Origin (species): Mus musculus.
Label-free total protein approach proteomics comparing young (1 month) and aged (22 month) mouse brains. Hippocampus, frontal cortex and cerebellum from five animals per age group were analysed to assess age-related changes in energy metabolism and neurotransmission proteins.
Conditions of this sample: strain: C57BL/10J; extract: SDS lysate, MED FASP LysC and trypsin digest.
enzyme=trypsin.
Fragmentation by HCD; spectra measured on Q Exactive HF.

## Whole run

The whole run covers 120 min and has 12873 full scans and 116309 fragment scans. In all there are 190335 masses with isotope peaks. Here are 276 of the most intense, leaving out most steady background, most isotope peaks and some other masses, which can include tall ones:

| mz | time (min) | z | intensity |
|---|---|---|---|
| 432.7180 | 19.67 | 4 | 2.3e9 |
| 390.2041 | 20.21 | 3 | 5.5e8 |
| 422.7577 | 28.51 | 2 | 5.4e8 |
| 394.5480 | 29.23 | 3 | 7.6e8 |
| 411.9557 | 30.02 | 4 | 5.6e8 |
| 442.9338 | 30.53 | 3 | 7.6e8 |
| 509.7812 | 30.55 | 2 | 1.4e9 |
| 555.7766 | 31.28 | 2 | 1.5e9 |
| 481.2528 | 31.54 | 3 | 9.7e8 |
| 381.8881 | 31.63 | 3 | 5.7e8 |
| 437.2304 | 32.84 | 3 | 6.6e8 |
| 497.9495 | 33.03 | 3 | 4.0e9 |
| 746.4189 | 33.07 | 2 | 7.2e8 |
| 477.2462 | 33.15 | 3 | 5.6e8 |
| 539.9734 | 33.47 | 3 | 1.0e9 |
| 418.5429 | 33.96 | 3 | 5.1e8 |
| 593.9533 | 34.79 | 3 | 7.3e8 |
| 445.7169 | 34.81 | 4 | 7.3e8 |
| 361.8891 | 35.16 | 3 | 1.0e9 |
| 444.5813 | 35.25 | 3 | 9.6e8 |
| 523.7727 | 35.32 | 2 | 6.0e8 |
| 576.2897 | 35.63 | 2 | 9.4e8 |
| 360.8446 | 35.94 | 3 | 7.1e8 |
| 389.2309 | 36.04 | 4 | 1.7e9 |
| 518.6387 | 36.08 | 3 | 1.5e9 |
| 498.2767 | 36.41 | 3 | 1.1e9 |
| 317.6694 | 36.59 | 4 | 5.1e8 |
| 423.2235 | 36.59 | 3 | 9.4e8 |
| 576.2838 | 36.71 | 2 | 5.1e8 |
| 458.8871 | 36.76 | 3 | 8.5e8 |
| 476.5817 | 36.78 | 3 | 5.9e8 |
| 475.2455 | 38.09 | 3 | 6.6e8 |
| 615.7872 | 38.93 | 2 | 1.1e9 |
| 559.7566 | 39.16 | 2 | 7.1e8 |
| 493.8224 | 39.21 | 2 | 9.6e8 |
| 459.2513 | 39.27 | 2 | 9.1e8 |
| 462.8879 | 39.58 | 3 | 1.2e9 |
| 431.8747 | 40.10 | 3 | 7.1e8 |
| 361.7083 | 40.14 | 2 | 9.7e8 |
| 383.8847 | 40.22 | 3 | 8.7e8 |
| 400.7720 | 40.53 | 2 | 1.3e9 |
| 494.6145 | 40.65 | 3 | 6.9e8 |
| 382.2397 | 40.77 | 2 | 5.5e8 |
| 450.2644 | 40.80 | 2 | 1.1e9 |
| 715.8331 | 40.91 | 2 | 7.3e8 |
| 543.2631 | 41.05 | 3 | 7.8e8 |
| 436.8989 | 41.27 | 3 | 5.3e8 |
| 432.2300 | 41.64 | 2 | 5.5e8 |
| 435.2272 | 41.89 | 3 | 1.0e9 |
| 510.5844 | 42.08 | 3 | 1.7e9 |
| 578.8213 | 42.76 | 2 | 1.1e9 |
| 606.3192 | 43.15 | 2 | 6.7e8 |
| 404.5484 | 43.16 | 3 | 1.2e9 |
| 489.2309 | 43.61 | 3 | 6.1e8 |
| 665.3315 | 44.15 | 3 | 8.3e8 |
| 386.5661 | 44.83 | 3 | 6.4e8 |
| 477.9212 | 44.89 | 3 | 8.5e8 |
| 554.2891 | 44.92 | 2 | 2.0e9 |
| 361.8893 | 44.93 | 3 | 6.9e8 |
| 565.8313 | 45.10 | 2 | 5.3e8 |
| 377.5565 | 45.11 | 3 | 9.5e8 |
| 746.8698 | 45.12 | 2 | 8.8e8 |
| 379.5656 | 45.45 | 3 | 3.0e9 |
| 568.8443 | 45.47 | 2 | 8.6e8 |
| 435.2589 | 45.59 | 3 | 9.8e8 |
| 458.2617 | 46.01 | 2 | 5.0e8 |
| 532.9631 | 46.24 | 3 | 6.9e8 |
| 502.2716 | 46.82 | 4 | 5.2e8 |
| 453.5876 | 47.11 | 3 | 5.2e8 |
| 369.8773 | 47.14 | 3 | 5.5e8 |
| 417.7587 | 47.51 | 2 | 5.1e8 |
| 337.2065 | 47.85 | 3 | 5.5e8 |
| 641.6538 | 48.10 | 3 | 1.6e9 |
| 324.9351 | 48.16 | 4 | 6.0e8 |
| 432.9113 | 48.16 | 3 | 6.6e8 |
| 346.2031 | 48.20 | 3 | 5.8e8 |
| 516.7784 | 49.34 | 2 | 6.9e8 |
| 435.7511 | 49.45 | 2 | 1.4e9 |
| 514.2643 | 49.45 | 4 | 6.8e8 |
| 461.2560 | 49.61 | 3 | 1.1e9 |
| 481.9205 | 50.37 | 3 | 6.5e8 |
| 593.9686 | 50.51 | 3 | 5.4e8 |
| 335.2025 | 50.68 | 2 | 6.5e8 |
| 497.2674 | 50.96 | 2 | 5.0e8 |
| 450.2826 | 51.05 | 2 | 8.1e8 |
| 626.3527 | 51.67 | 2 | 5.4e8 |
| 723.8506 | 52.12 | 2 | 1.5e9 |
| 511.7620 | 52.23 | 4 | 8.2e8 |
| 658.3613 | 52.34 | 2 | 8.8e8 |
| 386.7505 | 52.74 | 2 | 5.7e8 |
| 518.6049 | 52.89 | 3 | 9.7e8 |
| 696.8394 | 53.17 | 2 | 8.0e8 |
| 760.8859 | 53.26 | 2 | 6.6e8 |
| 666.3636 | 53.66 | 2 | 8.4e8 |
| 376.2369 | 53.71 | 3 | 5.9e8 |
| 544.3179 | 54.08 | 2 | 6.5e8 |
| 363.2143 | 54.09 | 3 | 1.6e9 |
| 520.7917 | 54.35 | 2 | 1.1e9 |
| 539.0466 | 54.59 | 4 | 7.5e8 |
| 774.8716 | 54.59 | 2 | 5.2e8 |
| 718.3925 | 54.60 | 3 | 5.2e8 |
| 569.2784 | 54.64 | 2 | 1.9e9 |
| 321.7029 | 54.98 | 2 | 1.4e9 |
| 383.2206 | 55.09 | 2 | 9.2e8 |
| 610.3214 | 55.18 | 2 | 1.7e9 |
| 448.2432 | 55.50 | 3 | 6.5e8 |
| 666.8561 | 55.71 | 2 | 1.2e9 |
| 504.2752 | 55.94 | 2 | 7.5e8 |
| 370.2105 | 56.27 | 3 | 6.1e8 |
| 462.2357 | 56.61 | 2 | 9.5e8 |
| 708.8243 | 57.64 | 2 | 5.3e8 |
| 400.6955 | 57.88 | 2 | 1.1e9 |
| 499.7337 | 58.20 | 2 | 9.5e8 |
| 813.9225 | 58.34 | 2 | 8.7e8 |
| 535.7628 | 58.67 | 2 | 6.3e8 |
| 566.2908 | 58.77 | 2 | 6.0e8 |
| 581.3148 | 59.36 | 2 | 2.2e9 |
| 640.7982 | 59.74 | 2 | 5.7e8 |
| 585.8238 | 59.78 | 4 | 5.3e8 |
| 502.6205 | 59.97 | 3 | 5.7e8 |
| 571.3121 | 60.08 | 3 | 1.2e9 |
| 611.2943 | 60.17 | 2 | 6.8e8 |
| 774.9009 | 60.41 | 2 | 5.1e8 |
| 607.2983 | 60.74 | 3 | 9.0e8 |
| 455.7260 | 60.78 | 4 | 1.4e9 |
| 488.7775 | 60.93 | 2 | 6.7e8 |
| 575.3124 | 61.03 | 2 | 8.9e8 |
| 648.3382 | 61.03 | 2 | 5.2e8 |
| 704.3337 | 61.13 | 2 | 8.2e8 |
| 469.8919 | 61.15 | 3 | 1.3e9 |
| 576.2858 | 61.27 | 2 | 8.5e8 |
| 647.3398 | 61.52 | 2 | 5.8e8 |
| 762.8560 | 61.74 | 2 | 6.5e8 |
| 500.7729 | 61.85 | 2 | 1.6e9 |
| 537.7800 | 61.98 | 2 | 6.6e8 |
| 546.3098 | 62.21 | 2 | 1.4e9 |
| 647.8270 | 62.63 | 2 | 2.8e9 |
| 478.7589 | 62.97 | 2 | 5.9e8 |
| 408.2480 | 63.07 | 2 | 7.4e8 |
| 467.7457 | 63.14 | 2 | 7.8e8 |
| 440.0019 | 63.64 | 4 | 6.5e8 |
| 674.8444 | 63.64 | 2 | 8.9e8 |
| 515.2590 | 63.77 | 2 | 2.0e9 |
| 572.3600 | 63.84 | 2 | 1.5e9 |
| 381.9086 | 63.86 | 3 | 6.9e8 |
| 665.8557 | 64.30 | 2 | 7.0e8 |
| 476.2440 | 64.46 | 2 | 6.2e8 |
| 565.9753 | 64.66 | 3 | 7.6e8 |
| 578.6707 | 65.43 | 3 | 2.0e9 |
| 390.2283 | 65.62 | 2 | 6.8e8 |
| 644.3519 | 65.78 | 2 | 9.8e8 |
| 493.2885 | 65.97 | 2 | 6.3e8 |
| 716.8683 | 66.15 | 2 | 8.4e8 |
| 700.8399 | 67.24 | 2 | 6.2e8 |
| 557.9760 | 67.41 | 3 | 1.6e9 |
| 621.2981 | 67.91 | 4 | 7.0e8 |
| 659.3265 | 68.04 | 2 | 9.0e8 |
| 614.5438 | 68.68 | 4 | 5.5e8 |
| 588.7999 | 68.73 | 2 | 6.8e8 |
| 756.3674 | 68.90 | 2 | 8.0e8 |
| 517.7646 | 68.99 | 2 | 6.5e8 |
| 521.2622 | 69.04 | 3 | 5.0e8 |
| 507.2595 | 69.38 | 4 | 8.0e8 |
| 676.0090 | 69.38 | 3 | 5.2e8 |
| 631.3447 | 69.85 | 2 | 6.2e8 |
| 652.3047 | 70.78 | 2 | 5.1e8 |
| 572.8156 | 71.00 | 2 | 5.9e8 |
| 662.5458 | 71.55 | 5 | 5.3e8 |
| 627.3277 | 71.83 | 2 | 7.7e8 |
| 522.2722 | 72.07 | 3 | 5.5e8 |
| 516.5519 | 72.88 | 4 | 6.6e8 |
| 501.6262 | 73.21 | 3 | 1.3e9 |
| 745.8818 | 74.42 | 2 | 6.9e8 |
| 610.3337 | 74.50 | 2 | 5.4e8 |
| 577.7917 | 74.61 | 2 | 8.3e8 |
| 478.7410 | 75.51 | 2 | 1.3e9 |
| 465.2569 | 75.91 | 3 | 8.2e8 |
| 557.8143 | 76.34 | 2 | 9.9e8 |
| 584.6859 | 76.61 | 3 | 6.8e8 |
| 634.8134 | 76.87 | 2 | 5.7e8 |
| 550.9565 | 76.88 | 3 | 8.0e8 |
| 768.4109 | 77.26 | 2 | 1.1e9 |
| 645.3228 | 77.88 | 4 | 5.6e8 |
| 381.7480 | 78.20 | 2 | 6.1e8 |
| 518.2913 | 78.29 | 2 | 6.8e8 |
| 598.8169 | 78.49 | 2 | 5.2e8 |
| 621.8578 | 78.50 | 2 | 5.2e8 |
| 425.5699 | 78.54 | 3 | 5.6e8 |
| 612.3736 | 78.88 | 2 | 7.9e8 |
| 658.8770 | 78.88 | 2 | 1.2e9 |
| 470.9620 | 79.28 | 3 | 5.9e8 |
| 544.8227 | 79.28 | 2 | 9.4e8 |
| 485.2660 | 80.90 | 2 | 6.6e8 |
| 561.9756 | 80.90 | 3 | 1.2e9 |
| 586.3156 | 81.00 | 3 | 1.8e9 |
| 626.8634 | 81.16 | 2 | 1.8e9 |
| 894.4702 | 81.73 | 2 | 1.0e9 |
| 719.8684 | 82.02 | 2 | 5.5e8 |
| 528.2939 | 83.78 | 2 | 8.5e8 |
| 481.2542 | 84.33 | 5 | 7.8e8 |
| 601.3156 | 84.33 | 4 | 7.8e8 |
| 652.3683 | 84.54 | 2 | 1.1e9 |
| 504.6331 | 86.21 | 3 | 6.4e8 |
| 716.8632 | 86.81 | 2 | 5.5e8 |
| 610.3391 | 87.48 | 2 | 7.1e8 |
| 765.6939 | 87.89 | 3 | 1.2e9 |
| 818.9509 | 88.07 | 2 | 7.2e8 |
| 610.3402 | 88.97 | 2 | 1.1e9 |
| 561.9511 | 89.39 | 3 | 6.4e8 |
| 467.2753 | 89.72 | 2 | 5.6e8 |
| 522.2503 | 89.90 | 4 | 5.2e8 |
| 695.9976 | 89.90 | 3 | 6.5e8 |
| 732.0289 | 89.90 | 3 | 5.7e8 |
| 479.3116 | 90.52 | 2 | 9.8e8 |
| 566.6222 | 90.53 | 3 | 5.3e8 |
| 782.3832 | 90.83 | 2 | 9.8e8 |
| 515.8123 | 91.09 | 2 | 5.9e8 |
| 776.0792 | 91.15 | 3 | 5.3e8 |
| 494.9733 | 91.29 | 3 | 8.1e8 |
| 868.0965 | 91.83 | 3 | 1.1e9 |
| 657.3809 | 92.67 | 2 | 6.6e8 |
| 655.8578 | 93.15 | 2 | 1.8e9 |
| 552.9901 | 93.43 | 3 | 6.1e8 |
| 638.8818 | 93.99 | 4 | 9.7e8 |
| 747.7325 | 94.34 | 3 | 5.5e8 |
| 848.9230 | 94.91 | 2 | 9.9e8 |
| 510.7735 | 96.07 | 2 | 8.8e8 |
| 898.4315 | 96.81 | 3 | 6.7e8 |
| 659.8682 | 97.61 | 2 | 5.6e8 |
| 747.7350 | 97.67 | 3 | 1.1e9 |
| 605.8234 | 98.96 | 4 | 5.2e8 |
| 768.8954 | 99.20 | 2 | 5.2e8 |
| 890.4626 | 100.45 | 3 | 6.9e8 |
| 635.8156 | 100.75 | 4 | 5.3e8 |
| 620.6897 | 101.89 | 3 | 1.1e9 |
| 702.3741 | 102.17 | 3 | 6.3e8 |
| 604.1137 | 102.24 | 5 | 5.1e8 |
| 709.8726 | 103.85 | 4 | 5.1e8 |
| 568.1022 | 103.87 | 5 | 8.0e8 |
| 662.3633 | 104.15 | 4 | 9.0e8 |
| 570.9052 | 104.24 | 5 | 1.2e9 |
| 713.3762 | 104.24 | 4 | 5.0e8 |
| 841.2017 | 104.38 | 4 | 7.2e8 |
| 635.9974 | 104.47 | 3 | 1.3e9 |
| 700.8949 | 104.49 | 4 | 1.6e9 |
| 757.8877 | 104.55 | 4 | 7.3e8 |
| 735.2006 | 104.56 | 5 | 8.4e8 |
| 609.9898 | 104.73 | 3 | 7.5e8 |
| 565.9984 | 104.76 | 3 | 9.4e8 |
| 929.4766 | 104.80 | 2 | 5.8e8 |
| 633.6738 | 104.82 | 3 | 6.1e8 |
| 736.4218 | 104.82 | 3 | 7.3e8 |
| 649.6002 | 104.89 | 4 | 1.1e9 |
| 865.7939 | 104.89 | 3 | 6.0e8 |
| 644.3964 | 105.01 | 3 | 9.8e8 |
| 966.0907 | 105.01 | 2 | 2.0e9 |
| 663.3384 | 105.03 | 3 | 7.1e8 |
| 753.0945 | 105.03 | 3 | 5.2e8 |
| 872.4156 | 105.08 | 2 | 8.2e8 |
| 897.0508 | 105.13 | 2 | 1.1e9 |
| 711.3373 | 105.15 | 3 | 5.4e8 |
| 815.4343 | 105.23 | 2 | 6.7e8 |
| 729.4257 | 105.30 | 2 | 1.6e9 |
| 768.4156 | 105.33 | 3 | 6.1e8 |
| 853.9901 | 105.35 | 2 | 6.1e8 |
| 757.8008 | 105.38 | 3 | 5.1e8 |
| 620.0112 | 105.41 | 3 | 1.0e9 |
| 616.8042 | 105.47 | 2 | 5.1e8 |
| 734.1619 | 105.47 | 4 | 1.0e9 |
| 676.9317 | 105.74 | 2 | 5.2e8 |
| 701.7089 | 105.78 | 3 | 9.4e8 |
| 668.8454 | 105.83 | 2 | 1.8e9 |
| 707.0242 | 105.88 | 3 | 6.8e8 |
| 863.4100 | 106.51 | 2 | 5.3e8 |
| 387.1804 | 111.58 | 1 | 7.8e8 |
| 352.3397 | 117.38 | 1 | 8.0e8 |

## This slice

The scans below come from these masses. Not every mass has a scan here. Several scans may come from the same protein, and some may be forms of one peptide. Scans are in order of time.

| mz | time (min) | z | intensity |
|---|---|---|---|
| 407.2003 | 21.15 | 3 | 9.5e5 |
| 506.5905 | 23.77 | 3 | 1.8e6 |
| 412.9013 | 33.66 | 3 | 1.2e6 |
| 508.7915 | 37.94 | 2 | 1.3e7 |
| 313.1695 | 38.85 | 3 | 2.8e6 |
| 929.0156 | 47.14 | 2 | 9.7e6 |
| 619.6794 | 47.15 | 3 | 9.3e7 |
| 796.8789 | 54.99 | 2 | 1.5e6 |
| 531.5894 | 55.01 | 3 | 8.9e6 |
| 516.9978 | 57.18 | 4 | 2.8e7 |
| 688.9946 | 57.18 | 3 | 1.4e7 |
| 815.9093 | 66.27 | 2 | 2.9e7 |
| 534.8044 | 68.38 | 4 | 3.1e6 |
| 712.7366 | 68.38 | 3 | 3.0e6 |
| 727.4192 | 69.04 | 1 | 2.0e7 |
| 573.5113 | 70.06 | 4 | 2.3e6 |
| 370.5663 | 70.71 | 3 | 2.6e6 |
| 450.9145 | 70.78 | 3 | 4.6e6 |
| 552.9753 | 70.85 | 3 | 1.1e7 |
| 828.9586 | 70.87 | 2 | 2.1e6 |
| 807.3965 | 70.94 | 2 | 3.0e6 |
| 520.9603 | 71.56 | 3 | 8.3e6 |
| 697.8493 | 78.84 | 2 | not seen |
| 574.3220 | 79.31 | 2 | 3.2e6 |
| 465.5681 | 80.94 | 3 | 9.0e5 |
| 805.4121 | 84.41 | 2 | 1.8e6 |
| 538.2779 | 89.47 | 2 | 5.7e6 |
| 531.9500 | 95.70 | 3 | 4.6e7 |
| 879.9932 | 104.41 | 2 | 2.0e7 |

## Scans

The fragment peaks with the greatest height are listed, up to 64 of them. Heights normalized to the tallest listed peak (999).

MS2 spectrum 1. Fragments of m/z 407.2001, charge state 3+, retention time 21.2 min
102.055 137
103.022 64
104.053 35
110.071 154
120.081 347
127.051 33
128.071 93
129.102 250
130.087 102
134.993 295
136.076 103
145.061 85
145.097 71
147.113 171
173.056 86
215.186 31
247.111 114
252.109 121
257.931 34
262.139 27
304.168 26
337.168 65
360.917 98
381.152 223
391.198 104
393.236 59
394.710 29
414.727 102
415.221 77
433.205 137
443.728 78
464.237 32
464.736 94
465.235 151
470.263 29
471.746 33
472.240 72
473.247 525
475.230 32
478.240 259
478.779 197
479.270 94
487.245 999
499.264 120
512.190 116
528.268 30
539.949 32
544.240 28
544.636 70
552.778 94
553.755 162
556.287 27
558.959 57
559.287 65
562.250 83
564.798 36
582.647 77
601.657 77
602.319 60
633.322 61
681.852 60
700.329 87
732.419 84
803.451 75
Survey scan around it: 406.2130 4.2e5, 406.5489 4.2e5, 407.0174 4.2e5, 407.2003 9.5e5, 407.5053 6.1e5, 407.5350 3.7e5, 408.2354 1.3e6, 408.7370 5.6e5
Peak assignments: no ion series assigned
Proposed sequence: unknown

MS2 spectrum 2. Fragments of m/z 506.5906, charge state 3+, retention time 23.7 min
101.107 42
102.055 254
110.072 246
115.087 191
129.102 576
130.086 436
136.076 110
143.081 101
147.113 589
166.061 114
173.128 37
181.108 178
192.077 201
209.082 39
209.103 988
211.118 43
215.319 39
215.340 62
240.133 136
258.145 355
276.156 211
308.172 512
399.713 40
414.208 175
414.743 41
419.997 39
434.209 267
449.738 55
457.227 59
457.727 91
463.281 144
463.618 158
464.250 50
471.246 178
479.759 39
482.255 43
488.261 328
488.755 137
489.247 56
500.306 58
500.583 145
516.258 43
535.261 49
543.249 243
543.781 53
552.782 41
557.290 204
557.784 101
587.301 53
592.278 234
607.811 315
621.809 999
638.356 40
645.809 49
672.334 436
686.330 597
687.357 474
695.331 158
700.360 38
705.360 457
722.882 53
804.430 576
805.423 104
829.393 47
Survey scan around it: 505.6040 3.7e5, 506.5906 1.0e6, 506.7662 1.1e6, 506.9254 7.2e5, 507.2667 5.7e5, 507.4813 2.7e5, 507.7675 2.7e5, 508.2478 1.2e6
Peak assignments: {"imm K": 101.107, "imm E": 102.055, "y1-18": 129.102, "y1-17": 130.086, "y1": 147.113, "b2-17": 211.118, "y2-18": 258.145, "y2": 276.156, "b7^2": 399.713, "b4": 414.208, "b8^2": 457.227, "y8^2": 488.261, "prec-18^3": 500.583, "b5": 543.249, "y9-18^2": 543.781, "y9^2": 552.782, "b10^2": 557.290, "y5-18": 587.301, "b11^2": 621.809, "y11^2": 645.809, "b12^2": 686.330}
Proposed sequence: ARADEVRDTVEEK
Confidence: very high, 99%
Protein: BRCA1-associated protein (Brap, Q99MP8)
Further peaks fit a co-eluting peptide: AHVIGTPCSK (2+), giving b2 209.103, b3 308.172, y4 434.209, y6 592.278, y7 705.360, y8 804.430

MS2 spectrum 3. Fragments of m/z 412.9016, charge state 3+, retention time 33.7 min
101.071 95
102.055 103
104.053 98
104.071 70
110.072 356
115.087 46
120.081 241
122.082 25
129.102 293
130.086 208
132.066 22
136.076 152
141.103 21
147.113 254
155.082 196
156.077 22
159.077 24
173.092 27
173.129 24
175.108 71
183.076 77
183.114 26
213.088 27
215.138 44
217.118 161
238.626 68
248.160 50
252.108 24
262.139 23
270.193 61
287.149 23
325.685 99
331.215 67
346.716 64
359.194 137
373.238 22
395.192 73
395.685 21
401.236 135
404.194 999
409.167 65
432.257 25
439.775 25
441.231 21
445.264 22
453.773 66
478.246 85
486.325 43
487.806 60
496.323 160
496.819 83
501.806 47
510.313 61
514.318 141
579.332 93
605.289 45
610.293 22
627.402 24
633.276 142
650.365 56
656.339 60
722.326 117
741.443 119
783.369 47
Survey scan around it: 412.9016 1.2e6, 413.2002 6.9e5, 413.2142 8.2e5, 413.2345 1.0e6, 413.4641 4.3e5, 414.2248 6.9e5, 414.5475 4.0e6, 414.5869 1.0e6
Peak assignments: {"imm M": 104.053, "imm H": 110.072, "y1-18": 129.102, "y1-17": 130.086, "y1": 147.113, "y2": 262.139, "b2": 270.193, "y3": 359.194, "a3": 373.238, "b3": 401.236, "y4-18": 478.246, "a4": 486.325, "b4": 514.318, "y5": 610.293, "b5": 627.402, "b6": 741.443}
Proposed sequence: RIMLLNHPDK
Confidence: high, 95%
Protein: Mitochondrial import inner membrane translocase subunit TIM14 (Dnajc19, Q9CQV7) (or a close relative)

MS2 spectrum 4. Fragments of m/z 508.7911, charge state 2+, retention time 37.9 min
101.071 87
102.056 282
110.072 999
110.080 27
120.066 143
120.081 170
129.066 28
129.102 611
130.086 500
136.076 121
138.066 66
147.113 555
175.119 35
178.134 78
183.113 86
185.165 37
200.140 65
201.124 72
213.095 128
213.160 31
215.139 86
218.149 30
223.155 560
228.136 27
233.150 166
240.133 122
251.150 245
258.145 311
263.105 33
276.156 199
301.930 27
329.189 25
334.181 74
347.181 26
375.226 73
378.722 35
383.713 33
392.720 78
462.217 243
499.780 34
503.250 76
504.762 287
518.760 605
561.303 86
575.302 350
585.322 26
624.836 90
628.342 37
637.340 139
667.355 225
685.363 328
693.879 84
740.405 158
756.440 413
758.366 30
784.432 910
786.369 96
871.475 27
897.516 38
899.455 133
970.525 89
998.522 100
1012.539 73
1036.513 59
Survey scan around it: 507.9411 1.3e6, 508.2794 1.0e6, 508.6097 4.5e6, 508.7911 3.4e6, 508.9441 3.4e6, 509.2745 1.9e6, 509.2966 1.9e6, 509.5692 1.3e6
Peak assignments: {"y1-18": 102.056, "y1": 120.066, "y2-18": 215.139, "y2": 233.150, "b7-18^2": 334.181, "b8-18^2": 383.713, "b8^2": 392.720, "prec-18^2": 499.780, "b7-18": 667.355, "b7": 685.363, "a8": 756.440, "b8": 784.432, "b9": 897.516}
Proposed sequence: TGRTAPTVIT
Confidence: low, 40%
Other possibilities: other [low, 60%]
Protein: Phosphoglucomutase-1 (Pgm1, Q9D0F9), if the peptide is right

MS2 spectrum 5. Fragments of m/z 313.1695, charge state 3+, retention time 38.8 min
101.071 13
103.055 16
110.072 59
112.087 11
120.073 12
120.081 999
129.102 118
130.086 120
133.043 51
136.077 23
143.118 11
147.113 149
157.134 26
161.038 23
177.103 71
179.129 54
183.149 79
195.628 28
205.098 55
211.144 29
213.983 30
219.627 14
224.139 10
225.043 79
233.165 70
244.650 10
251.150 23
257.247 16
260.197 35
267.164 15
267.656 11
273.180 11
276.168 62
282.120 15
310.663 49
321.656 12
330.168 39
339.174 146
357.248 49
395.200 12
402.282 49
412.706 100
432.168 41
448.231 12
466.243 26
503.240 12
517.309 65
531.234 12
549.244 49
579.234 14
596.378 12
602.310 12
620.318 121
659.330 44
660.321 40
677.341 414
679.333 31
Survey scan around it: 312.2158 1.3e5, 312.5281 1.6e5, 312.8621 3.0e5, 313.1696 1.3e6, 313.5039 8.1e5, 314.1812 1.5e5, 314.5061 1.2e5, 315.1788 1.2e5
Peak assignments: {"imm R-17": 112.087, "imm F": 120.081, "y1-18": 129.102, "y1-17": 130.086, "internal-GC-28": 133.043, "y1": 147.113, "internal-GC": 161.038, "internal-FG-28": 177.103, "internal-FG": 205.098, "a2": 233.165, "y5^2": 310.663, "y6-18^2": 330.168, "y6^2": 339.174, "y3": 402.282, "y7^2": 412.706, "internal-GCDR": 432.168, "y4": 517.309, "y5-18": 602.310, "y5": 620.318, "y6-18": 659.330, "y6": 677.341}
Proposed sequence: IFGCDRVK
Confidence: very high, 99%
Protein: Aminomethyltransferase, mitochondrial (Amt, Q8CFA2)

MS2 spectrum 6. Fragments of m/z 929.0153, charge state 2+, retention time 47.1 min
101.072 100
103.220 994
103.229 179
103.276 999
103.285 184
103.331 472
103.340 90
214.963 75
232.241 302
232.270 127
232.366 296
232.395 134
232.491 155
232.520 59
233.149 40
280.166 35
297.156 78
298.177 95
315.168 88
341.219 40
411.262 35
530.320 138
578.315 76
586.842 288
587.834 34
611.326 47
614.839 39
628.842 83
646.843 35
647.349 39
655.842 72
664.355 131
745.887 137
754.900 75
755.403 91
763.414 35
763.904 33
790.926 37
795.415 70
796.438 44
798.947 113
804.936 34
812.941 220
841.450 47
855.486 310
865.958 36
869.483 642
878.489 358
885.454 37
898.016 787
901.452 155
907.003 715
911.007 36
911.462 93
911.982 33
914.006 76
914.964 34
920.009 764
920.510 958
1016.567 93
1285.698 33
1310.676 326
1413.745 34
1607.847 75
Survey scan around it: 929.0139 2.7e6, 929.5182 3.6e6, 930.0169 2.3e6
Peak assignments: {"imm Q": 101.072, "y2": 233.149, "internal-PTV-18": 280.166, "b3-18": 297.156, "internal-PTV": 298.177, "b3": 315.168, "internal-PTVI": 411.262, "y5": 530.320, "b10^2": 578.315, "y11^2": 586.842, "b11^2": 628.842, "b12-17^2": 655.842, "b12^2": 664.355, "b14-17^2": 754.900, "b14-17^2 13C": 755.403, "b14^2": 763.414, "b15^2": 812.941, "b7": 841.450, "b16^2": 869.483, "prec-18^2": 920.009, "prec-17^2": 920.510, "y10": 1016.567, "b12-17": 1310.676, "b15-17": 1607.847}
Proposed sequence: VSQLQERTGRTAPTVIT
Confidence: very high, 99%
Protein: Phosphoglucomutase-1 (Pgm1, Q9D0F9)

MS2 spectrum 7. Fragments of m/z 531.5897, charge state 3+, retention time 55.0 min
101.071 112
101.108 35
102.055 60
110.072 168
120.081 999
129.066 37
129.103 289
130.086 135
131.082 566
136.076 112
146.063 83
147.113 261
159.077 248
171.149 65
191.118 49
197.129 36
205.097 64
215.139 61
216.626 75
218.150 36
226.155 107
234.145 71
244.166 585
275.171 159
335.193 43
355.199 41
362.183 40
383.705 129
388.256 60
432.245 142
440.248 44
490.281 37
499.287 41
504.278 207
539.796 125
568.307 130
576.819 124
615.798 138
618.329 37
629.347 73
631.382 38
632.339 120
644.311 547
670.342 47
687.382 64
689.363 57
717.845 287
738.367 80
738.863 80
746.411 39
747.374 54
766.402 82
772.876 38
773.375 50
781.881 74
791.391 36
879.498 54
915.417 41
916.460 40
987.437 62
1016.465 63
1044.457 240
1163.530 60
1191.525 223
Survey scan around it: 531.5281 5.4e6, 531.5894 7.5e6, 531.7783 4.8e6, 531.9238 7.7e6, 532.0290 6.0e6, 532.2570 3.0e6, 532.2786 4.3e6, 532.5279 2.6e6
Peak assignments: {"imm K": 101.108, "imm E": 102.055, "imm F": 120.081, "y1-18": 129.103, "y1-17": 130.086, "a2": 131.082, "imm Y": 136.076, "y1": 147.113, "b2": 159.077, "internal-FG": 205.097, "y2-18": 226.155, "y2": 244.166, "y3-18": 355.199, "y11^2": 615.798, "y12^2": 644.311, "y13^2": 717.845, "b10": 1016.465}
Proposed sequence: SAFGGGYYRGGFEPK
Confidence: high, 90%
Protein: Mitochondrial import inner membrane translocase subunit TIM14 (Dnajc19, Q9CQV7)

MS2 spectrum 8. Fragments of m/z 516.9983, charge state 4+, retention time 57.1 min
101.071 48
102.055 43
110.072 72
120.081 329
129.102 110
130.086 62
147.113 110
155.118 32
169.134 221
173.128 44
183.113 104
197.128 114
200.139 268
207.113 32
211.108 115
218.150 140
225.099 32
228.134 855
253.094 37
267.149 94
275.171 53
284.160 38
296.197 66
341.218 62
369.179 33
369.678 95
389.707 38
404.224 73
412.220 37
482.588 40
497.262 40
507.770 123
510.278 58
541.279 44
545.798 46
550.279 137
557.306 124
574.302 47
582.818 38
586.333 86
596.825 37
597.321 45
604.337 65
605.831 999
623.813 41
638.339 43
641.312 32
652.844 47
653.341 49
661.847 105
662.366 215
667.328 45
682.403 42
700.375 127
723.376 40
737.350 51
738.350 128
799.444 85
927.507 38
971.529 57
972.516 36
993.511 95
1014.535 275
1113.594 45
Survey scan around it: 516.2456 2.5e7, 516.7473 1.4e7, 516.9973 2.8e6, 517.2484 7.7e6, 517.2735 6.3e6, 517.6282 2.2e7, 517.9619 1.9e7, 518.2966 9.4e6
Peak assignments: {"imm E": 102.055, "imm H": 110.072, "imm F": 120.081, "y1-18": 129.102, "y1-17": 130.086, "y1": 147.113, "a2": 173.128, "b2-18": 183.113, "b3-18": 296.197, "y10-18^2": 541.279, "y10^2": 550.279, "y11^2": 623.813, "y12^2": 667.328, "y5": 682.403}
Proposed sequence: LSLCGEESFGTGSDHIREK
Confidence: high, 90%
Protein: Phosphoglucomutase-1 (Pgm1, Q9D0F9)
Further peaks fit a co-eluting peptide: LNIPVSQVNPRDAK (3+), giving y2 218.150, b2 228.134, b3 341.218, y5 586.333, y6 700.375, y7 799.444, y8 927.507, y9 1014.535

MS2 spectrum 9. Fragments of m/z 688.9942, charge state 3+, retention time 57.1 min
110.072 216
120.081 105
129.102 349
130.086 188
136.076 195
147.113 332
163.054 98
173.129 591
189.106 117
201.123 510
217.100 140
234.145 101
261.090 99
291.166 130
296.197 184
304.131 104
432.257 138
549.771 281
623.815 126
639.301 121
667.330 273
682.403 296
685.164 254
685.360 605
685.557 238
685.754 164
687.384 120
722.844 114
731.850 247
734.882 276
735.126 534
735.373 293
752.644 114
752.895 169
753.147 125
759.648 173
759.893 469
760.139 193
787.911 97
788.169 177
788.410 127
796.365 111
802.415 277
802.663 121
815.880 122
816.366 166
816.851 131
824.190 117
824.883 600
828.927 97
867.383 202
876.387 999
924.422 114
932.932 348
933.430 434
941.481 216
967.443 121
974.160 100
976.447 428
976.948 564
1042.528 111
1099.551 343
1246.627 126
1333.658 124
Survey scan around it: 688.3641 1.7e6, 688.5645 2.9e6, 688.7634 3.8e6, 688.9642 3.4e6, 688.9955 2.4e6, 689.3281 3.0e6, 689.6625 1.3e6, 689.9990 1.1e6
Same neutral mass as scan 8, at another charge and at about the same time. Recurring here: that scan's y1, y5, y11^2 and y12^2.
Peak assignments: {"imm H": 110.072, "imm F": 120.081, "y1-18": 129.102, "y1-17": 130.086, "y1": 147.113, "a2": 173.129, "internal-LC-28": 189.106, "b2": 201.123, "internal-LC": 217.100, "b3-18": 296.197, "internal-SLC": 304.131, "y3": 432.257, "y11^2": 623.815, "y12^2": 667.330, "y5": 682.403, "y13-18^2": 722.844, "y13^2": 731.850, "y14^2": 796.365, "y15-18^2": 815.880, "y15-17^2": 816.366, "y15^2": 824.883, "y16-18^2": 867.383, "y16^2": 876.387, "y17-17^2": 924.422, "y17^2": 932.932, "y17^2 13C": 933.430, "y8": 941.481, "y18-18^2": 967.443, "y18^2": 976.447, "y18^2 13C": 976.948, "y9": 1042.528, "y10": 1099.551, "y11": 1246.627, "y12": 1333.658}
Proposed sequence: LSLCGEESFGTGSDHIREK
Confidence: very high, 99%
Protein: Phosphoglucomutase-1 (Pgm1, Q9D0F9)

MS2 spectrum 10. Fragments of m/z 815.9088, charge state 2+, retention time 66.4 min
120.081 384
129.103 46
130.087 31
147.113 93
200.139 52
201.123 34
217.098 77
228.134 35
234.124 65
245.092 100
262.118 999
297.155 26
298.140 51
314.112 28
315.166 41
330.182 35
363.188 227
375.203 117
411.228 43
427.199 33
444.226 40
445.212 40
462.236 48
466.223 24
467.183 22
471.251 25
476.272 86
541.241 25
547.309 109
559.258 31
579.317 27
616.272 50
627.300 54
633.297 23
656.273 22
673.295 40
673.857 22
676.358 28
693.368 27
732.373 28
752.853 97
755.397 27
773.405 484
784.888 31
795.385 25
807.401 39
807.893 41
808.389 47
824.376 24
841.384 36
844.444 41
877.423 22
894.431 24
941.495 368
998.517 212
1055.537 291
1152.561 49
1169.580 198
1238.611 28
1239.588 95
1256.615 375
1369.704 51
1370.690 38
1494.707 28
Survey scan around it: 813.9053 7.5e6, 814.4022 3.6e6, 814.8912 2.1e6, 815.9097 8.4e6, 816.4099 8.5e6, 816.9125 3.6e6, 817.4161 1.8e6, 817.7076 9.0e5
Peak assignments: {"imm F": 120.081, "y1-18": 129.103, "y1-17": 130.087, "y1": 147.113, "internal-NI-28": 200.139, "internal-IS": 201.123, "internal-NI": 228.134, "a2": 234.124, "b2-17": 245.092, "b2": 262.118, "internal-NIS-18": 297.155, "internal-APE": 298.140, "internal-NIS": 315.166, "y3": 363.188, "b3": 375.203, "b4-18": 444.226, "b4-17": 445.212, "b4": 462.236, "y9^2": 471.251, "y4": 476.272, "y5": 547.309, "internal-PAPEAI": 579.317, "b6-17": 616.272, "internal-PEAITD": 627.300, "b6": 633.297, "b7-17": 673.295, "y6": 676.358, "y7-18": 755.397, "y7": 773.405, "prec-17^2": 807.401, "b9-17": 841.384, "y8": 844.444, "y9": 941.495, "y10": 998.517, "y11": 1055.537, "y12-17": 1152.561, "y12": 1169.580, "y13-18": 1238.611, "y13-17": 1239.588, "y13": 1256.615, "y14": 1369.704}
Proposed sequence: FNISNGGPAPEAITDK
Confidence: very high, 99%
Protein: Phosphoglucomutase-1 (Pgm1, Q9D0F9)

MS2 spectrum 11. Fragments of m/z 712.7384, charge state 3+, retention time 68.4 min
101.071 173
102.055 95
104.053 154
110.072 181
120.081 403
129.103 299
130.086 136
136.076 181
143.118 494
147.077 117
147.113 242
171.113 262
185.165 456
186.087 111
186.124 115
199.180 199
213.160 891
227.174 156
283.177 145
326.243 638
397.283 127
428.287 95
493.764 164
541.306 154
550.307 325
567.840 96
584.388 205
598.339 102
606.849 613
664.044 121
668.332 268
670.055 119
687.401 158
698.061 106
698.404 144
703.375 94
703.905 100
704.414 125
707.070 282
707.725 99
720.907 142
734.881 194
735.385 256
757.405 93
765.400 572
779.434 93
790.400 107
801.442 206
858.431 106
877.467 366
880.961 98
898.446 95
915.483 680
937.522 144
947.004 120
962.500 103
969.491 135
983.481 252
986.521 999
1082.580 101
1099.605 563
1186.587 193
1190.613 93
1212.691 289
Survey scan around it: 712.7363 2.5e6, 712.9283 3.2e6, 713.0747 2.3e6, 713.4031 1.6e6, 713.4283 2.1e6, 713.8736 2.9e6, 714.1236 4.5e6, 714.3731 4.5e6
Peak assignments: {"imm Q": 101.071, "imm E": 102.055, "imm Y": 136.076, "y1": 147.077, "a2": 199.180, "b2": 227.174, "b10^2": 541.306, "prec-17^3": 707.070, "y12^2": 720.907, "y6": 779.434, "y15^2": 877.467, "b15-17^2": 880.961, "b16-17^2": 937.522, "y16-17^2": 947.004}
Proposed sequence: IIRPSETAGRYITYRLVQ
Confidence: high, 90%
Protein: DNA-directed RNA polymerases I, II, and III subunit RPABC1 (Polr2e, Q80UW8)
Further peaks fit a co-eluting peptide: LVILANNCPALRK (2+), giving y1 147.113, b2 213.160, b3 326.243, y5 584.388, y6 687.401, y7 801.442, y8 915.483, y9 986.521, y10 1099.605, y11 1212.691

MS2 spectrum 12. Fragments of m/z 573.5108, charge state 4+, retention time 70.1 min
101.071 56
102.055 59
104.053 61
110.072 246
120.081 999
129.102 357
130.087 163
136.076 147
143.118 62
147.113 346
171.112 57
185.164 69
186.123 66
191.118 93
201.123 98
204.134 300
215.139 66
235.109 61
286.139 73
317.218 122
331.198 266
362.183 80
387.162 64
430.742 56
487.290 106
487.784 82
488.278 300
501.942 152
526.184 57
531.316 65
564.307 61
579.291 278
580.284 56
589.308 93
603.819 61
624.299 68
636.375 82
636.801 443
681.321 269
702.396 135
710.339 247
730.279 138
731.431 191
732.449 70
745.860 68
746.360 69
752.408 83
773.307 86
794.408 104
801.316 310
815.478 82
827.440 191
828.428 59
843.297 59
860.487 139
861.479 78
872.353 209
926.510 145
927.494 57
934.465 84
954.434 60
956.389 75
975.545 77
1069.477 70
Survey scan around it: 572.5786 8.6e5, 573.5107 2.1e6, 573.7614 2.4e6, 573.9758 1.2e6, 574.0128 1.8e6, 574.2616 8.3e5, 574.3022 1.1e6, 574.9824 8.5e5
Peak assignments: {"imm E": 102.055, "imm M": 104.053, "imm H": 110.072, "imm F": 120.081, "y1-18": 129.102, "y1-17": 130.087, "internal-LG-28": 143.118, "y1": 147.113, "internal-LG": 171.112, "y2-18": 186.123, "y2": 204.134, "y3": 317.218, "b5": 526.184, "y11^2": 579.291, "y12^2": 636.801, "y13^2": 710.339, "b7": 730.279, "y14^2": 745.860, "y14^2 13C": 746.360, "b8": 801.316, "b9": 872.353}
Proposed sequence: SGEHDFGAAFDGD[-18.0106]GDRNMILGK
Confidence: very low, 20%
Other possibilities: SGEHDFGAAFDGDGD[-18.0106]RNMILGK [very low, 20%]; other [low, 60%]
The fragments leave the site open.
Protein: Phosphoglucomutase-1 (Pgm1, Q9D0F9), if the peptide is right

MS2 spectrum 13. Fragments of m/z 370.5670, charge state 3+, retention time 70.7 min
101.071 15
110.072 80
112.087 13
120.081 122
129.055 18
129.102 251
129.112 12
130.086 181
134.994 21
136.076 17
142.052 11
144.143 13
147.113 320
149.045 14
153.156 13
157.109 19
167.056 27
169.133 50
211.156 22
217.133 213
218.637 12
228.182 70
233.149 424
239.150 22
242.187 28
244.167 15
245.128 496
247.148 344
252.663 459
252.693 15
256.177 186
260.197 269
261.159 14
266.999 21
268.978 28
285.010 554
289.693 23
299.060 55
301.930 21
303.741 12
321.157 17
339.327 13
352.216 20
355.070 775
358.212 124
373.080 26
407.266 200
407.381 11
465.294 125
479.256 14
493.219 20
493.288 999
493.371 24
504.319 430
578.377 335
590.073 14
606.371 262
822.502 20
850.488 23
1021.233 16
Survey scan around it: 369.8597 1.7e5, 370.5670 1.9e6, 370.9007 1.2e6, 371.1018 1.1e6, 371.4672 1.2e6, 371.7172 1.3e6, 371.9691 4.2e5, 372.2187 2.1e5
Peak assignments: {"imm R-17": 112.087, "b2-17^2": 120.081, "y1-18": 129.102, "a1": 129.112, "y1-17": 130.086, "y1": 147.113, "internal-PF-28": 217.133, "b4^2": 218.637, "a2": 228.182, "b2-17": 239.150, "y2-18": 242.187, "internal-PF": 245.128, "b5^2": 247.148, "y4^2": 252.663, "b2": 256.177, "y2": 260.197, "internal-FI": 261.159, "b7^2": 352.216, "internal-LPF": 358.212, "y3": 407.266, "a5": 465.294, "b5": 493.288, "y4": 504.319, "a6": 578.377, "b6": 606.371, "a8": 822.502, "b8": 850.488}
Proposed sequence: RVPT[-18.0106]GLPFIK
Confidence: high, 85%
Other possibilities: other [very low, 15%]
Protein: Protein-S-isoprenylcysteine O-methyltransferase (Icmt, Q9EQK7)

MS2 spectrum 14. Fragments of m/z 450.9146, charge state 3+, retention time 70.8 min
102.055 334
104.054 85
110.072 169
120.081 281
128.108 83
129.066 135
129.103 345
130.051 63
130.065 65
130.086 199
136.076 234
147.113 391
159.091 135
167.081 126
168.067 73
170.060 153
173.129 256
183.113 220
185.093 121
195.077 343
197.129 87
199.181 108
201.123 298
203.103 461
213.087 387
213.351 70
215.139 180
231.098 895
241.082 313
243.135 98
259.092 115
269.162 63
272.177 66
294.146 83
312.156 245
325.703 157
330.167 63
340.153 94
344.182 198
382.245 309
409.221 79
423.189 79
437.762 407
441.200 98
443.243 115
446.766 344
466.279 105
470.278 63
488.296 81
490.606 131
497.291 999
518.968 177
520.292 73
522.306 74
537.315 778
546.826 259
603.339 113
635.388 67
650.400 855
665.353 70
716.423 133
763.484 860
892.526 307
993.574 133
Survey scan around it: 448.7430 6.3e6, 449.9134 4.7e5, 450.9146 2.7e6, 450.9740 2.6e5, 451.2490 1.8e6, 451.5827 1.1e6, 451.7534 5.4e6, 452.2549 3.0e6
Peak assignments: {"a1": 102.055, "y1-18": 129.103, "y1-17": 130.086, "imm Y": 136.076, "y1": 147.113, "internal-VT-28": 173.129, "internal-VT-18": 183.113, "internal-VT": 201.123, "internal-EL-28": 215.139, "a2": 231.098, "b2-18": 241.082, "internal-EL": 243.135, "b2": 259.092, "y4^2": 269.162, "y5^2": 325.703, "a3": 330.167, "b3-18": 340.153, "internal-TEL": 344.182, "y6^2": 382.245, "y7-18^2": 437.762, "b4-18": 441.200, "y7^2": 446.766, "y3": 466.279, "y8^2": 497.291, "y4-17": 520.292, "y4": 537.315, "y9^2": 546.826, "y5": 650.400, "y6": 763.484, "y7": 892.526, "y8": 993.574}
Proposed sequence: EEVTELLARYK
Confidence: very high, 99%
Protein: DNA-directed RNA polymerases I, II, and III subunit RPABC1 (Polr2e, Q80UW8)

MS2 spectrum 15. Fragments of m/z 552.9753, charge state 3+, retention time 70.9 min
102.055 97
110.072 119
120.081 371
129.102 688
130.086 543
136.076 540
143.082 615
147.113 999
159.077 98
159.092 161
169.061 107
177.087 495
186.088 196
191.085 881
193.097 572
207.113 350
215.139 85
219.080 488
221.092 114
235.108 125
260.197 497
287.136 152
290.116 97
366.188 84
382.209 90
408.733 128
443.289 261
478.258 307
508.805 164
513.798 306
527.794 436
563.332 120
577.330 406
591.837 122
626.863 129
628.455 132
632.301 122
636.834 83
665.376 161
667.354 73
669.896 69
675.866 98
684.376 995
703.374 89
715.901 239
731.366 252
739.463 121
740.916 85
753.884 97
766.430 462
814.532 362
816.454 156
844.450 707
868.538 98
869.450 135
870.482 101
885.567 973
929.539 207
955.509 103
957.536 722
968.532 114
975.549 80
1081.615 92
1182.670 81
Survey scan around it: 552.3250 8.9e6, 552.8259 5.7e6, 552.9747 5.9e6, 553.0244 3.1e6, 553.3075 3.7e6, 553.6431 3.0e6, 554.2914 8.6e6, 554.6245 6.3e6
Peak assignments: {"imm H": 110.072, "imm Y": 136.076, "y2-18": 159.077, "b2-17": 169.061, "y2": 177.087, "b2": 186.088, "b3": 287.136, "b4-18": 382.209, "b8^2": 478.258, "b9^2": 527.794, "b10^2": 577.330, "b11^2": 626.863, "b12-17^2": 675.866, "b12^2": 684.376, "b13^2": 740.916, "b8": 955.509}
Proposed sequence: GQTLVYRHVVVDLSA
Confidence: very high, 99%
Protein: Leucine-rich repeat LGI family member 3 (Lgi3, Q8K406)
Further peaks fit a co-eluting peptide: SMAWRVLLK (2+), giving y1 147.113, b2 219.080, y2 260.197, b3 290.116, y5 628.455, b5 632.301, b6 731.366, y6 814.532, b7 844.450, y7 885.567, b8 957.536

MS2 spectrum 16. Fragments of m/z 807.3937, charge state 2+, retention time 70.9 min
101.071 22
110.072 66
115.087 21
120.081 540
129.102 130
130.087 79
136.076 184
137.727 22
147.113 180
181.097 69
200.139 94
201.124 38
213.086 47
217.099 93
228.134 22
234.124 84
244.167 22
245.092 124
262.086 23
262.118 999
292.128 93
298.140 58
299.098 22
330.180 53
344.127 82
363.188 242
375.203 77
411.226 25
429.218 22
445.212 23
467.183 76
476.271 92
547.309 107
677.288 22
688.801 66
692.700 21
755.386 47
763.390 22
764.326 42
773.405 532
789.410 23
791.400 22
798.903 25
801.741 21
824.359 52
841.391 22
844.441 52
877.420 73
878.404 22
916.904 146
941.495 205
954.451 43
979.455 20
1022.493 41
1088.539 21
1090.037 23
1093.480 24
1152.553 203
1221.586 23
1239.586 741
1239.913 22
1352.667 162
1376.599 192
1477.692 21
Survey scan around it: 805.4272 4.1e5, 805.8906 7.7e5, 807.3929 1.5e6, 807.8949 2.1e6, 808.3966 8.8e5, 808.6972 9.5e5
Compared with scan 10, the neutral mass is about 17.03 Da lighter. Recurring here: that scan's b3, y1, y3, y4, y5, y7, y8 and y9. Moved by the same mass: that scan's y12 to 1152.553, y13 to 1239.586.
Peak assignments: {"imm F": 120.081, "y1-18": 129.102, "y1-17": 130.087, "y1": 147.113, "internal-NI-28": 200.139, "internal-IS": 201.124, "internal-NI": 228.134, "a2": 234.124, "b2-17": 245.092, "b2": 262.118, "internal-ISN[-17.0265]": 298.140, "internal-SN[-17.0265]GG": 299.098, "y3": 363.188, "b3": 375.203, "internal-PEAI": 411.226, "b4-17": 445.212, "y4": 476.271, "y5": 547.309, "y7": 773.405, "b9-17": 824.359, "b9": 841.391, "y8": 844.441, "y9": 941.495, "y12": 1152.553, "y13-18": 1221.586, "y13": 1239.586}
Proposed sequence: FNISN[-17.0265]GGPAPEAITDK
Confidence: moderate, 70%
Other possibilities: other [very low, 30%]
Protein: Phosphoglucomutase-1 (Pgm1, Q9D0F9), if the peptide is right

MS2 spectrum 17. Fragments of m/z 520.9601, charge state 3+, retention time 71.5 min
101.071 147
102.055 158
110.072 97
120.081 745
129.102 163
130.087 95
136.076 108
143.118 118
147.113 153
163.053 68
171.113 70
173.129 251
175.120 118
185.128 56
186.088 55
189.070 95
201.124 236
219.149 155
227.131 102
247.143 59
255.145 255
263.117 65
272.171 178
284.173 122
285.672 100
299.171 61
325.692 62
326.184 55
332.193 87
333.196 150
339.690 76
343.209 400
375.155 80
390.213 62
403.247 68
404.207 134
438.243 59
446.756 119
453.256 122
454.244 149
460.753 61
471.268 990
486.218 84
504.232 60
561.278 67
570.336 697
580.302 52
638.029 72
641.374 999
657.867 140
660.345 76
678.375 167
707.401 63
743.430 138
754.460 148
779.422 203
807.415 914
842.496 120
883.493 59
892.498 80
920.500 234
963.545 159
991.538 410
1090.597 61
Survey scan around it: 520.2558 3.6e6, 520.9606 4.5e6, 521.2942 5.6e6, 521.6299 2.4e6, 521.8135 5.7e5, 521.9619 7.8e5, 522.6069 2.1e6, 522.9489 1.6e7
Peak assignments: {"imm Q": 101.071, "imm E": 102.055, "imm F": 120.081, "internal-AV-28": 143.118, "internal-AV": 171.113, "y1": 175.120, "internal-LA": 185.128, "a2": 219.149, "b2": 247.143, "y2-17": 255.145, "y2": 272.171, "y5^2": 285.672, "internal-AVQ": 299.171, "y3-17": 326.184, "b5^2": 339.690, "y3": 343.209, "b3": 403.247, "b6^2": 404.207, "y4-18": 453.256, "y4-17": 454.244, "b7^2": 460.753, "y4": 471.268, "internal-RFQE": 561.278, "y5": 570.336, "y6": 641.374, "y11^2": 657.867, "b5": 678.375, "y12^2": 707.401, "y7": 754.460, "a6": 779.422, "b6": 807.415, "y8": 883.493, "b7": 920.500, "a8": 963.545, "b8": 991.538, "b9": 1090.597}
Proposed sequence: FVRFQELAVQAPR
Confidence: very high, 99%
Protein: Leucine-rich repeat LGI family member 3 (Lgi3, Q8K406)

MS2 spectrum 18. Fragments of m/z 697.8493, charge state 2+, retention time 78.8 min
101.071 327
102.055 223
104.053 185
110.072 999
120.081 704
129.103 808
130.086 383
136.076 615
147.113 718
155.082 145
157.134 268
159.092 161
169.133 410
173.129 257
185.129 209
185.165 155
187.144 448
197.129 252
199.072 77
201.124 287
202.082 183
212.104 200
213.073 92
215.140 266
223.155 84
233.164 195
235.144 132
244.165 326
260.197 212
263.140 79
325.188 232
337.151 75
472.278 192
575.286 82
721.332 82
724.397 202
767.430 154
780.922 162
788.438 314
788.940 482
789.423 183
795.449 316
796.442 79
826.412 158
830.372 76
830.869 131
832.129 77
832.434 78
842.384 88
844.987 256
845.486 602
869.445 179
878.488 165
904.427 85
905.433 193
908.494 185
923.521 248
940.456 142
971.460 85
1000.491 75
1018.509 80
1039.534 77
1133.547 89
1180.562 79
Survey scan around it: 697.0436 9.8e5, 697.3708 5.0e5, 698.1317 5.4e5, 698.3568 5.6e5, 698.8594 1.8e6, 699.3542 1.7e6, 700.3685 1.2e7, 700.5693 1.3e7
Peak assignments: {"imm E": 102.055, "y1-18": 129.103, "y1-17": 130.086, "imm Y": 136.076, "y1": 147.113, "a2": 187.144, "b2-18": 197.129, "b2": 215.140, "y2": 260.197, "y4": 472.278, "y5": 575.286, "y10": 1180.562}
Proposed sequence: TIEEYAICPDLK
Confidence: high, 90%
Protein: Phosphoglucomutase-1 (Pgm1, Q9D0F9)

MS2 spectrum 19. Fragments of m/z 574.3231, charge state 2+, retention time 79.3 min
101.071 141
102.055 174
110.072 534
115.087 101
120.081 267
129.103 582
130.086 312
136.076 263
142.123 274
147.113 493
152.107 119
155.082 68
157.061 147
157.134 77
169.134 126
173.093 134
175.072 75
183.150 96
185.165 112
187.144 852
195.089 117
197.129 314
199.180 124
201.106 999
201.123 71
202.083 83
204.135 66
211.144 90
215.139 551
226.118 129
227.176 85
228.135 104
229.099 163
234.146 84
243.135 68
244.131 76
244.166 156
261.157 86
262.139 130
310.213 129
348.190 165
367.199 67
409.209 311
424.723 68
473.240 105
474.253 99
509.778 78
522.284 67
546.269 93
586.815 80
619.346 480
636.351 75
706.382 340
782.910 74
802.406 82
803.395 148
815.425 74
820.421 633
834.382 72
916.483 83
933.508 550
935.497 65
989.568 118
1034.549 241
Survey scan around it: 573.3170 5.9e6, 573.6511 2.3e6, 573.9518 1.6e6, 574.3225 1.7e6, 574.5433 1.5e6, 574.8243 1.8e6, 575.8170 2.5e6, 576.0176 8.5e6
Peak assignments: no ion series assigned
Proposed sequence: no reliable match

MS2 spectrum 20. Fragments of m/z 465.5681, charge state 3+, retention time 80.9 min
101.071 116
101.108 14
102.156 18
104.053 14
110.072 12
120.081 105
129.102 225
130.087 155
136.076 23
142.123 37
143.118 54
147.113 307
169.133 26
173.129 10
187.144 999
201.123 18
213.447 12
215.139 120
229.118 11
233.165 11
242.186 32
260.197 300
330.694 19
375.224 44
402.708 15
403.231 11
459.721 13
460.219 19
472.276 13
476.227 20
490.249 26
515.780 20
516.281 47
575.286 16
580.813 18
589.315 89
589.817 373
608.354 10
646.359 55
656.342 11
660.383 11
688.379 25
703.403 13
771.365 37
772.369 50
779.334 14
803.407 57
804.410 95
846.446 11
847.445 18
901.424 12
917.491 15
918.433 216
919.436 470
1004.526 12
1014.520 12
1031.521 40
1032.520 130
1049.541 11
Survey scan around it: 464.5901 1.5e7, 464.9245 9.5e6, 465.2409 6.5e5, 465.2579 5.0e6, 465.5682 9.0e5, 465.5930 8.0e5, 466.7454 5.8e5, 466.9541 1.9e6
Same neutral mass as scan 18, in a different charge state, but 2 min later. Recurring here: scan 18's b2, y1, y2, y4 and y5.
Peak assignments: {"imm K": 101.108, "y1-18": 129.102, "y1-17": 130.087, "imm Y": 136.076, "y1": 147.113, "a2": 187.144, "internal-DL-28": 201.123, "b2": 215.139, "internal-DL": 229.118, "y2-18": 242.186, "y2": 260.197, "y3": 375.224, "y4": 472.276, "y5": 575.286}
Proposed sequence: TIEEYAICPDLK
Confidence: very high, 99%
Protein: Phosphoglucomutase-1 (Pgm1, Q9D0F9)

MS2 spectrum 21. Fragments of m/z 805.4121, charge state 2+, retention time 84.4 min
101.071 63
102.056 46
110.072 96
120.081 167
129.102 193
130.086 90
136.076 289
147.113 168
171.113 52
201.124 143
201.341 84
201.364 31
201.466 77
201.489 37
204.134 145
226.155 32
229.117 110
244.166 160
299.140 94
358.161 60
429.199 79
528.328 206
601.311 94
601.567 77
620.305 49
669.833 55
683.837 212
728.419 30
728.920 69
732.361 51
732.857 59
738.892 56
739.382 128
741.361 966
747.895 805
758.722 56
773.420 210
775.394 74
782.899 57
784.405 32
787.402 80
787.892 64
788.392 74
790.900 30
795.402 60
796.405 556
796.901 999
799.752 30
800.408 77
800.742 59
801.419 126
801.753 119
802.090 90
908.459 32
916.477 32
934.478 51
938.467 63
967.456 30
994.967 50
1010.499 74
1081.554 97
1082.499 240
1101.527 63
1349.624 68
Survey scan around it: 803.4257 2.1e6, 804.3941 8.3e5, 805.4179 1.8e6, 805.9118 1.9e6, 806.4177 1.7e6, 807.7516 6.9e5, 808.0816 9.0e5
Peak assignments: {"imm E": 102.056, "imm F": 120.081, "y1-18": 129.102, "y1-17": 130.086, "y1": 147.113, "a2": 201.124, "y2": 204.134, "b2": 229.117, "b3": 358.161, "b4": 429.199, "b13^2": 732.361, "b13^2 13C": 732.857, "y13-18^2": 738.892, "y13-17^2": 739.382, "y13^2": 747.895, "prec-64^2": 773.420, "prec-18^2": 796.405, "prec-17^2": 796.901}
Proposed sequence: DLEALM[+15.9949]LDRSFVGK
Confidence: high, 90%
Protein: Phosphoglucomutase-1 (Pgm1, Q9D0F9)

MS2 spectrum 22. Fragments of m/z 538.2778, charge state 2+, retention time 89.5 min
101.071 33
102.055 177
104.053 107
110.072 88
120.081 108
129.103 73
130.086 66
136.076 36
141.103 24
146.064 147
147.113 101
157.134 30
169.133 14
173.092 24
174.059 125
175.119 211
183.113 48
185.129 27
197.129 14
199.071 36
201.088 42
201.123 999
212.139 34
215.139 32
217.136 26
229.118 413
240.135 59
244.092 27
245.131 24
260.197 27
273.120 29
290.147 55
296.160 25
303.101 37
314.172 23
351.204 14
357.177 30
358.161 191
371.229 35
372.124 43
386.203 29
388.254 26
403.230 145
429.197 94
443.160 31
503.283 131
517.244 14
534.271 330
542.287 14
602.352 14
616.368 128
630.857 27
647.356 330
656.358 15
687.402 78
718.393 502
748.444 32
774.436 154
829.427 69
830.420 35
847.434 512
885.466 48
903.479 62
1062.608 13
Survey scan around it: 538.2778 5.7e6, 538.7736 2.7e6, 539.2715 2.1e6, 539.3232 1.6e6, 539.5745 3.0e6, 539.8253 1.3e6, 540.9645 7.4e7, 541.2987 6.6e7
Relative to scan 21, this peptide measures about 534.27 Da lighter. Shared peaks include scan 21's b2, b3 and b4.
Peak assignments: {"imm E": 102.055, "imm M": 104.053, "internal-AL-28": 157.134, "internal-EA-28": 173.092, "y1": 175.119, "internal-AL": 185.129, "internal-EA": 201.088, "a2": 201.123, "internal-LM-28": 217.136, "b2": 229.118, "internal-LM": 245.131, "y2-17": 273.120, "y2": 290.147, "internal-LEA-18": 296.160, "internal-LEA": 314.172, "b3": 358.161, "y3-17": 386.203, "y3": 403.230, "b4": 429.197, "y4-17": 517.244, "y4": 534.271, "b5": 542.287, "y5": 647.356, "y6": 718.393, "y7-18": 829.427, "y7": 847.434}
Proposed sequence: DLEALMLDR
Confidence: very high, 99%
Protein: Phosphoglucomutase-1 (Pgm1, Q9D0F9)

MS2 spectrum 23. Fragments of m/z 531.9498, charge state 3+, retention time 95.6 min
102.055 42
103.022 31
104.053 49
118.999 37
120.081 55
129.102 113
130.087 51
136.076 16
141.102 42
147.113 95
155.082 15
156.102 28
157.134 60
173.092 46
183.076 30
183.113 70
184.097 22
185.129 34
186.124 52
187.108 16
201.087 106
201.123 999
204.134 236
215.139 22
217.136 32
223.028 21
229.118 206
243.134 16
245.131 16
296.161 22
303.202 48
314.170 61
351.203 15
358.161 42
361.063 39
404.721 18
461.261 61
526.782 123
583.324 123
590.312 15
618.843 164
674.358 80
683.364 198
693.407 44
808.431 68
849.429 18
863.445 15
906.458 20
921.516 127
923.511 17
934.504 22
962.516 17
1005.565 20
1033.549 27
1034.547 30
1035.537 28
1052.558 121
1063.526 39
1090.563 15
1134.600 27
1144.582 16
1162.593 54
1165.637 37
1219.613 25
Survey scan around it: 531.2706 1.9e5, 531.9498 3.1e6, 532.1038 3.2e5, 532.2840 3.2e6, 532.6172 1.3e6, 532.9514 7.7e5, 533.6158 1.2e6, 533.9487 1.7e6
Compared with scan 21, the neutral mass is about 15.98 Da lighter. Recurring here: that scan's b2, b3, y1 and y2.
Peak assignments: {"imm E": 102.055, "imm M": 104.053, "imm F": 120.081, "y1-18": 129.102, "y1-17": 130.087, "y1": 147.113, "internal-AL-28": 157.134, "internal-EA-28": 173.092, "internal-EA-18": 183.076, "internal-AL": 185.129, "y2-18": 186.124, "y2-17": 187.108, "internal-EA": 201.087, "a2": 201.123, "y2": 204.134, "internal-LE-28": 215.139, "internal-LM-28": 217.136, "b2": 229.118, "internal-LE": 243.134, "internal-LM": 245.131, "internal-LEA-18": 296.161, "y3": 303.202, "internal-LEA": 314.170, "b3": 358.161, "y7^2": 404.721, "y8^2": 461.261, "y9^2": 526.782, "y10^2": 583.324, "y11^2": 618.843, "y12-18^2": 674.358, "y12^2": 683.364, "y6": 693.407, "y7": 808.431, "y8": 921.516, "y9-18": 1034.547, "y9-17": 1035.537, "y9": 1052.558, "y10": 1165.637}
Proposed sequence: DLEALMLDRSFVGK
Confidence: very high, 99%
Protein: Phosphoglucomutase-1 (Pgm1, Q9D0F9)

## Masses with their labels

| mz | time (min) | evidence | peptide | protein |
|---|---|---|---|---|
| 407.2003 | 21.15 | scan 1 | unknown | - |
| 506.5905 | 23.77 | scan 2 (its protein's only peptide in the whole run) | ARADEVRDTVEEK | Brap (rests on one peptide) |
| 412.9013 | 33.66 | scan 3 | RIMLLNHPDK | Dnajc19 (or a close relative) |
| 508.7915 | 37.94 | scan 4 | TGRTAPTVIT (only a guess) | Pgm1, if the peptide is right |
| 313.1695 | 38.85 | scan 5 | IFGCDRVK | Amt |
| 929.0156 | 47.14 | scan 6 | VSQLQERTGRTAPTVIT | Pgm1 |
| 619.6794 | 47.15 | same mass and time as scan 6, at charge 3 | VSQLQERTGRTAPTVIT | Pgm1 |
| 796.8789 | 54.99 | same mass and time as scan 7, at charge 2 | SAFGGGYYRGGFEPK | Dnajc19 |
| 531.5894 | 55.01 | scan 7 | SAFGGGYYRGGFEPK | Dnajc19 |
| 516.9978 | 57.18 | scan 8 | LSLCGEESFGTGSDHIREK | Pgm1 |
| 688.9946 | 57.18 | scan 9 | LSLCGEESFGTGSDHIREK | Pgm1 |
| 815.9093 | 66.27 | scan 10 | FNISNGGPAPEAITDK | Pgm1 |
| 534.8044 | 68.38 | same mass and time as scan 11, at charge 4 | IIRPSETAGRYITYRLVQ | Polr2e |
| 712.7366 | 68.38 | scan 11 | IIRPSETAGRYITYRLVQ | Polr2e |
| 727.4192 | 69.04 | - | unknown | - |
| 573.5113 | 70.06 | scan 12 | SGEHDFGAAFDGD[-18.0106]GDRNMILGK (only a guess) | Pgm1, if the peptide is right |
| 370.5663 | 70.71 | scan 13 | RVPT[-18.0106]GLPFIK | Icmt |
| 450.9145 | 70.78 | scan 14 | EEVTELLARYK | Polr2e |
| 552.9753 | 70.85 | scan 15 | GQTLVYRHVVVDLSA | Lgi3 |
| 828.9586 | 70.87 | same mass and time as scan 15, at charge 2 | GQTLVYRHVVVDLSA | Lgi3 |
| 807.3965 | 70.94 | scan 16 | FNISN[-17.0265]GGPAPEAITDK (uncertain) | Pgm1, if the peptide is right |
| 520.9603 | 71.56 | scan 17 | FVRFQELAVQAPR | Lgi3 |
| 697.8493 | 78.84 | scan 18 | TIEEYAICPDLK | Pgm1 |
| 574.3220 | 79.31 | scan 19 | unknown | - |
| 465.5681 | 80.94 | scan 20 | TIEEYAICPDLK | Pgm1 |
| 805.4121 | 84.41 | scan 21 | DLEALM[+15.9949]LDRSFVGK | Pgm1 |
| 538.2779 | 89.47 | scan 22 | DLEALMLDR | Pgm1 |
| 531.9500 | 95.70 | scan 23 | DLEALMLDRSFVGK | Pgm1 |
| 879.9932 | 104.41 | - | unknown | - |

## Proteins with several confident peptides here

- Scans 3 and 7: 2 peptides of Mitochondrial import inner membrane translocase subunit TIM14 (Dnajc19, Q9CQV7). These scans cover residues 43-57 and 84-93 of its 116 residues. 1 of the peptides could also come from a close relative.
- Scans 6, 8, 9, 10, 18, 20, 21, 22 and 23: 6 peptides of Phosphoglucomutase-1 (Pgm1, Q9D0F9). These scans cover residues 131-146, 153-164, 371-389, 444-457 and 546-562 of its 562 residues. Scans 4, 12 and 16 may belong here too.
- Scans 11 and 14: 2 peptides of DNA-directed RNA polymerases I, II, and III subunit RPABC1 (Polr2e, Q80UW8). These scans cover residues 154-164 and 193-210 of its 210 residues.
- Scans 15 and 17: 2 peptides of Leucine-rich repeat LGI family member 3 (Lgi3, Q8K406). These scans cover residues 502-514 and 534-548 of its 548 residues.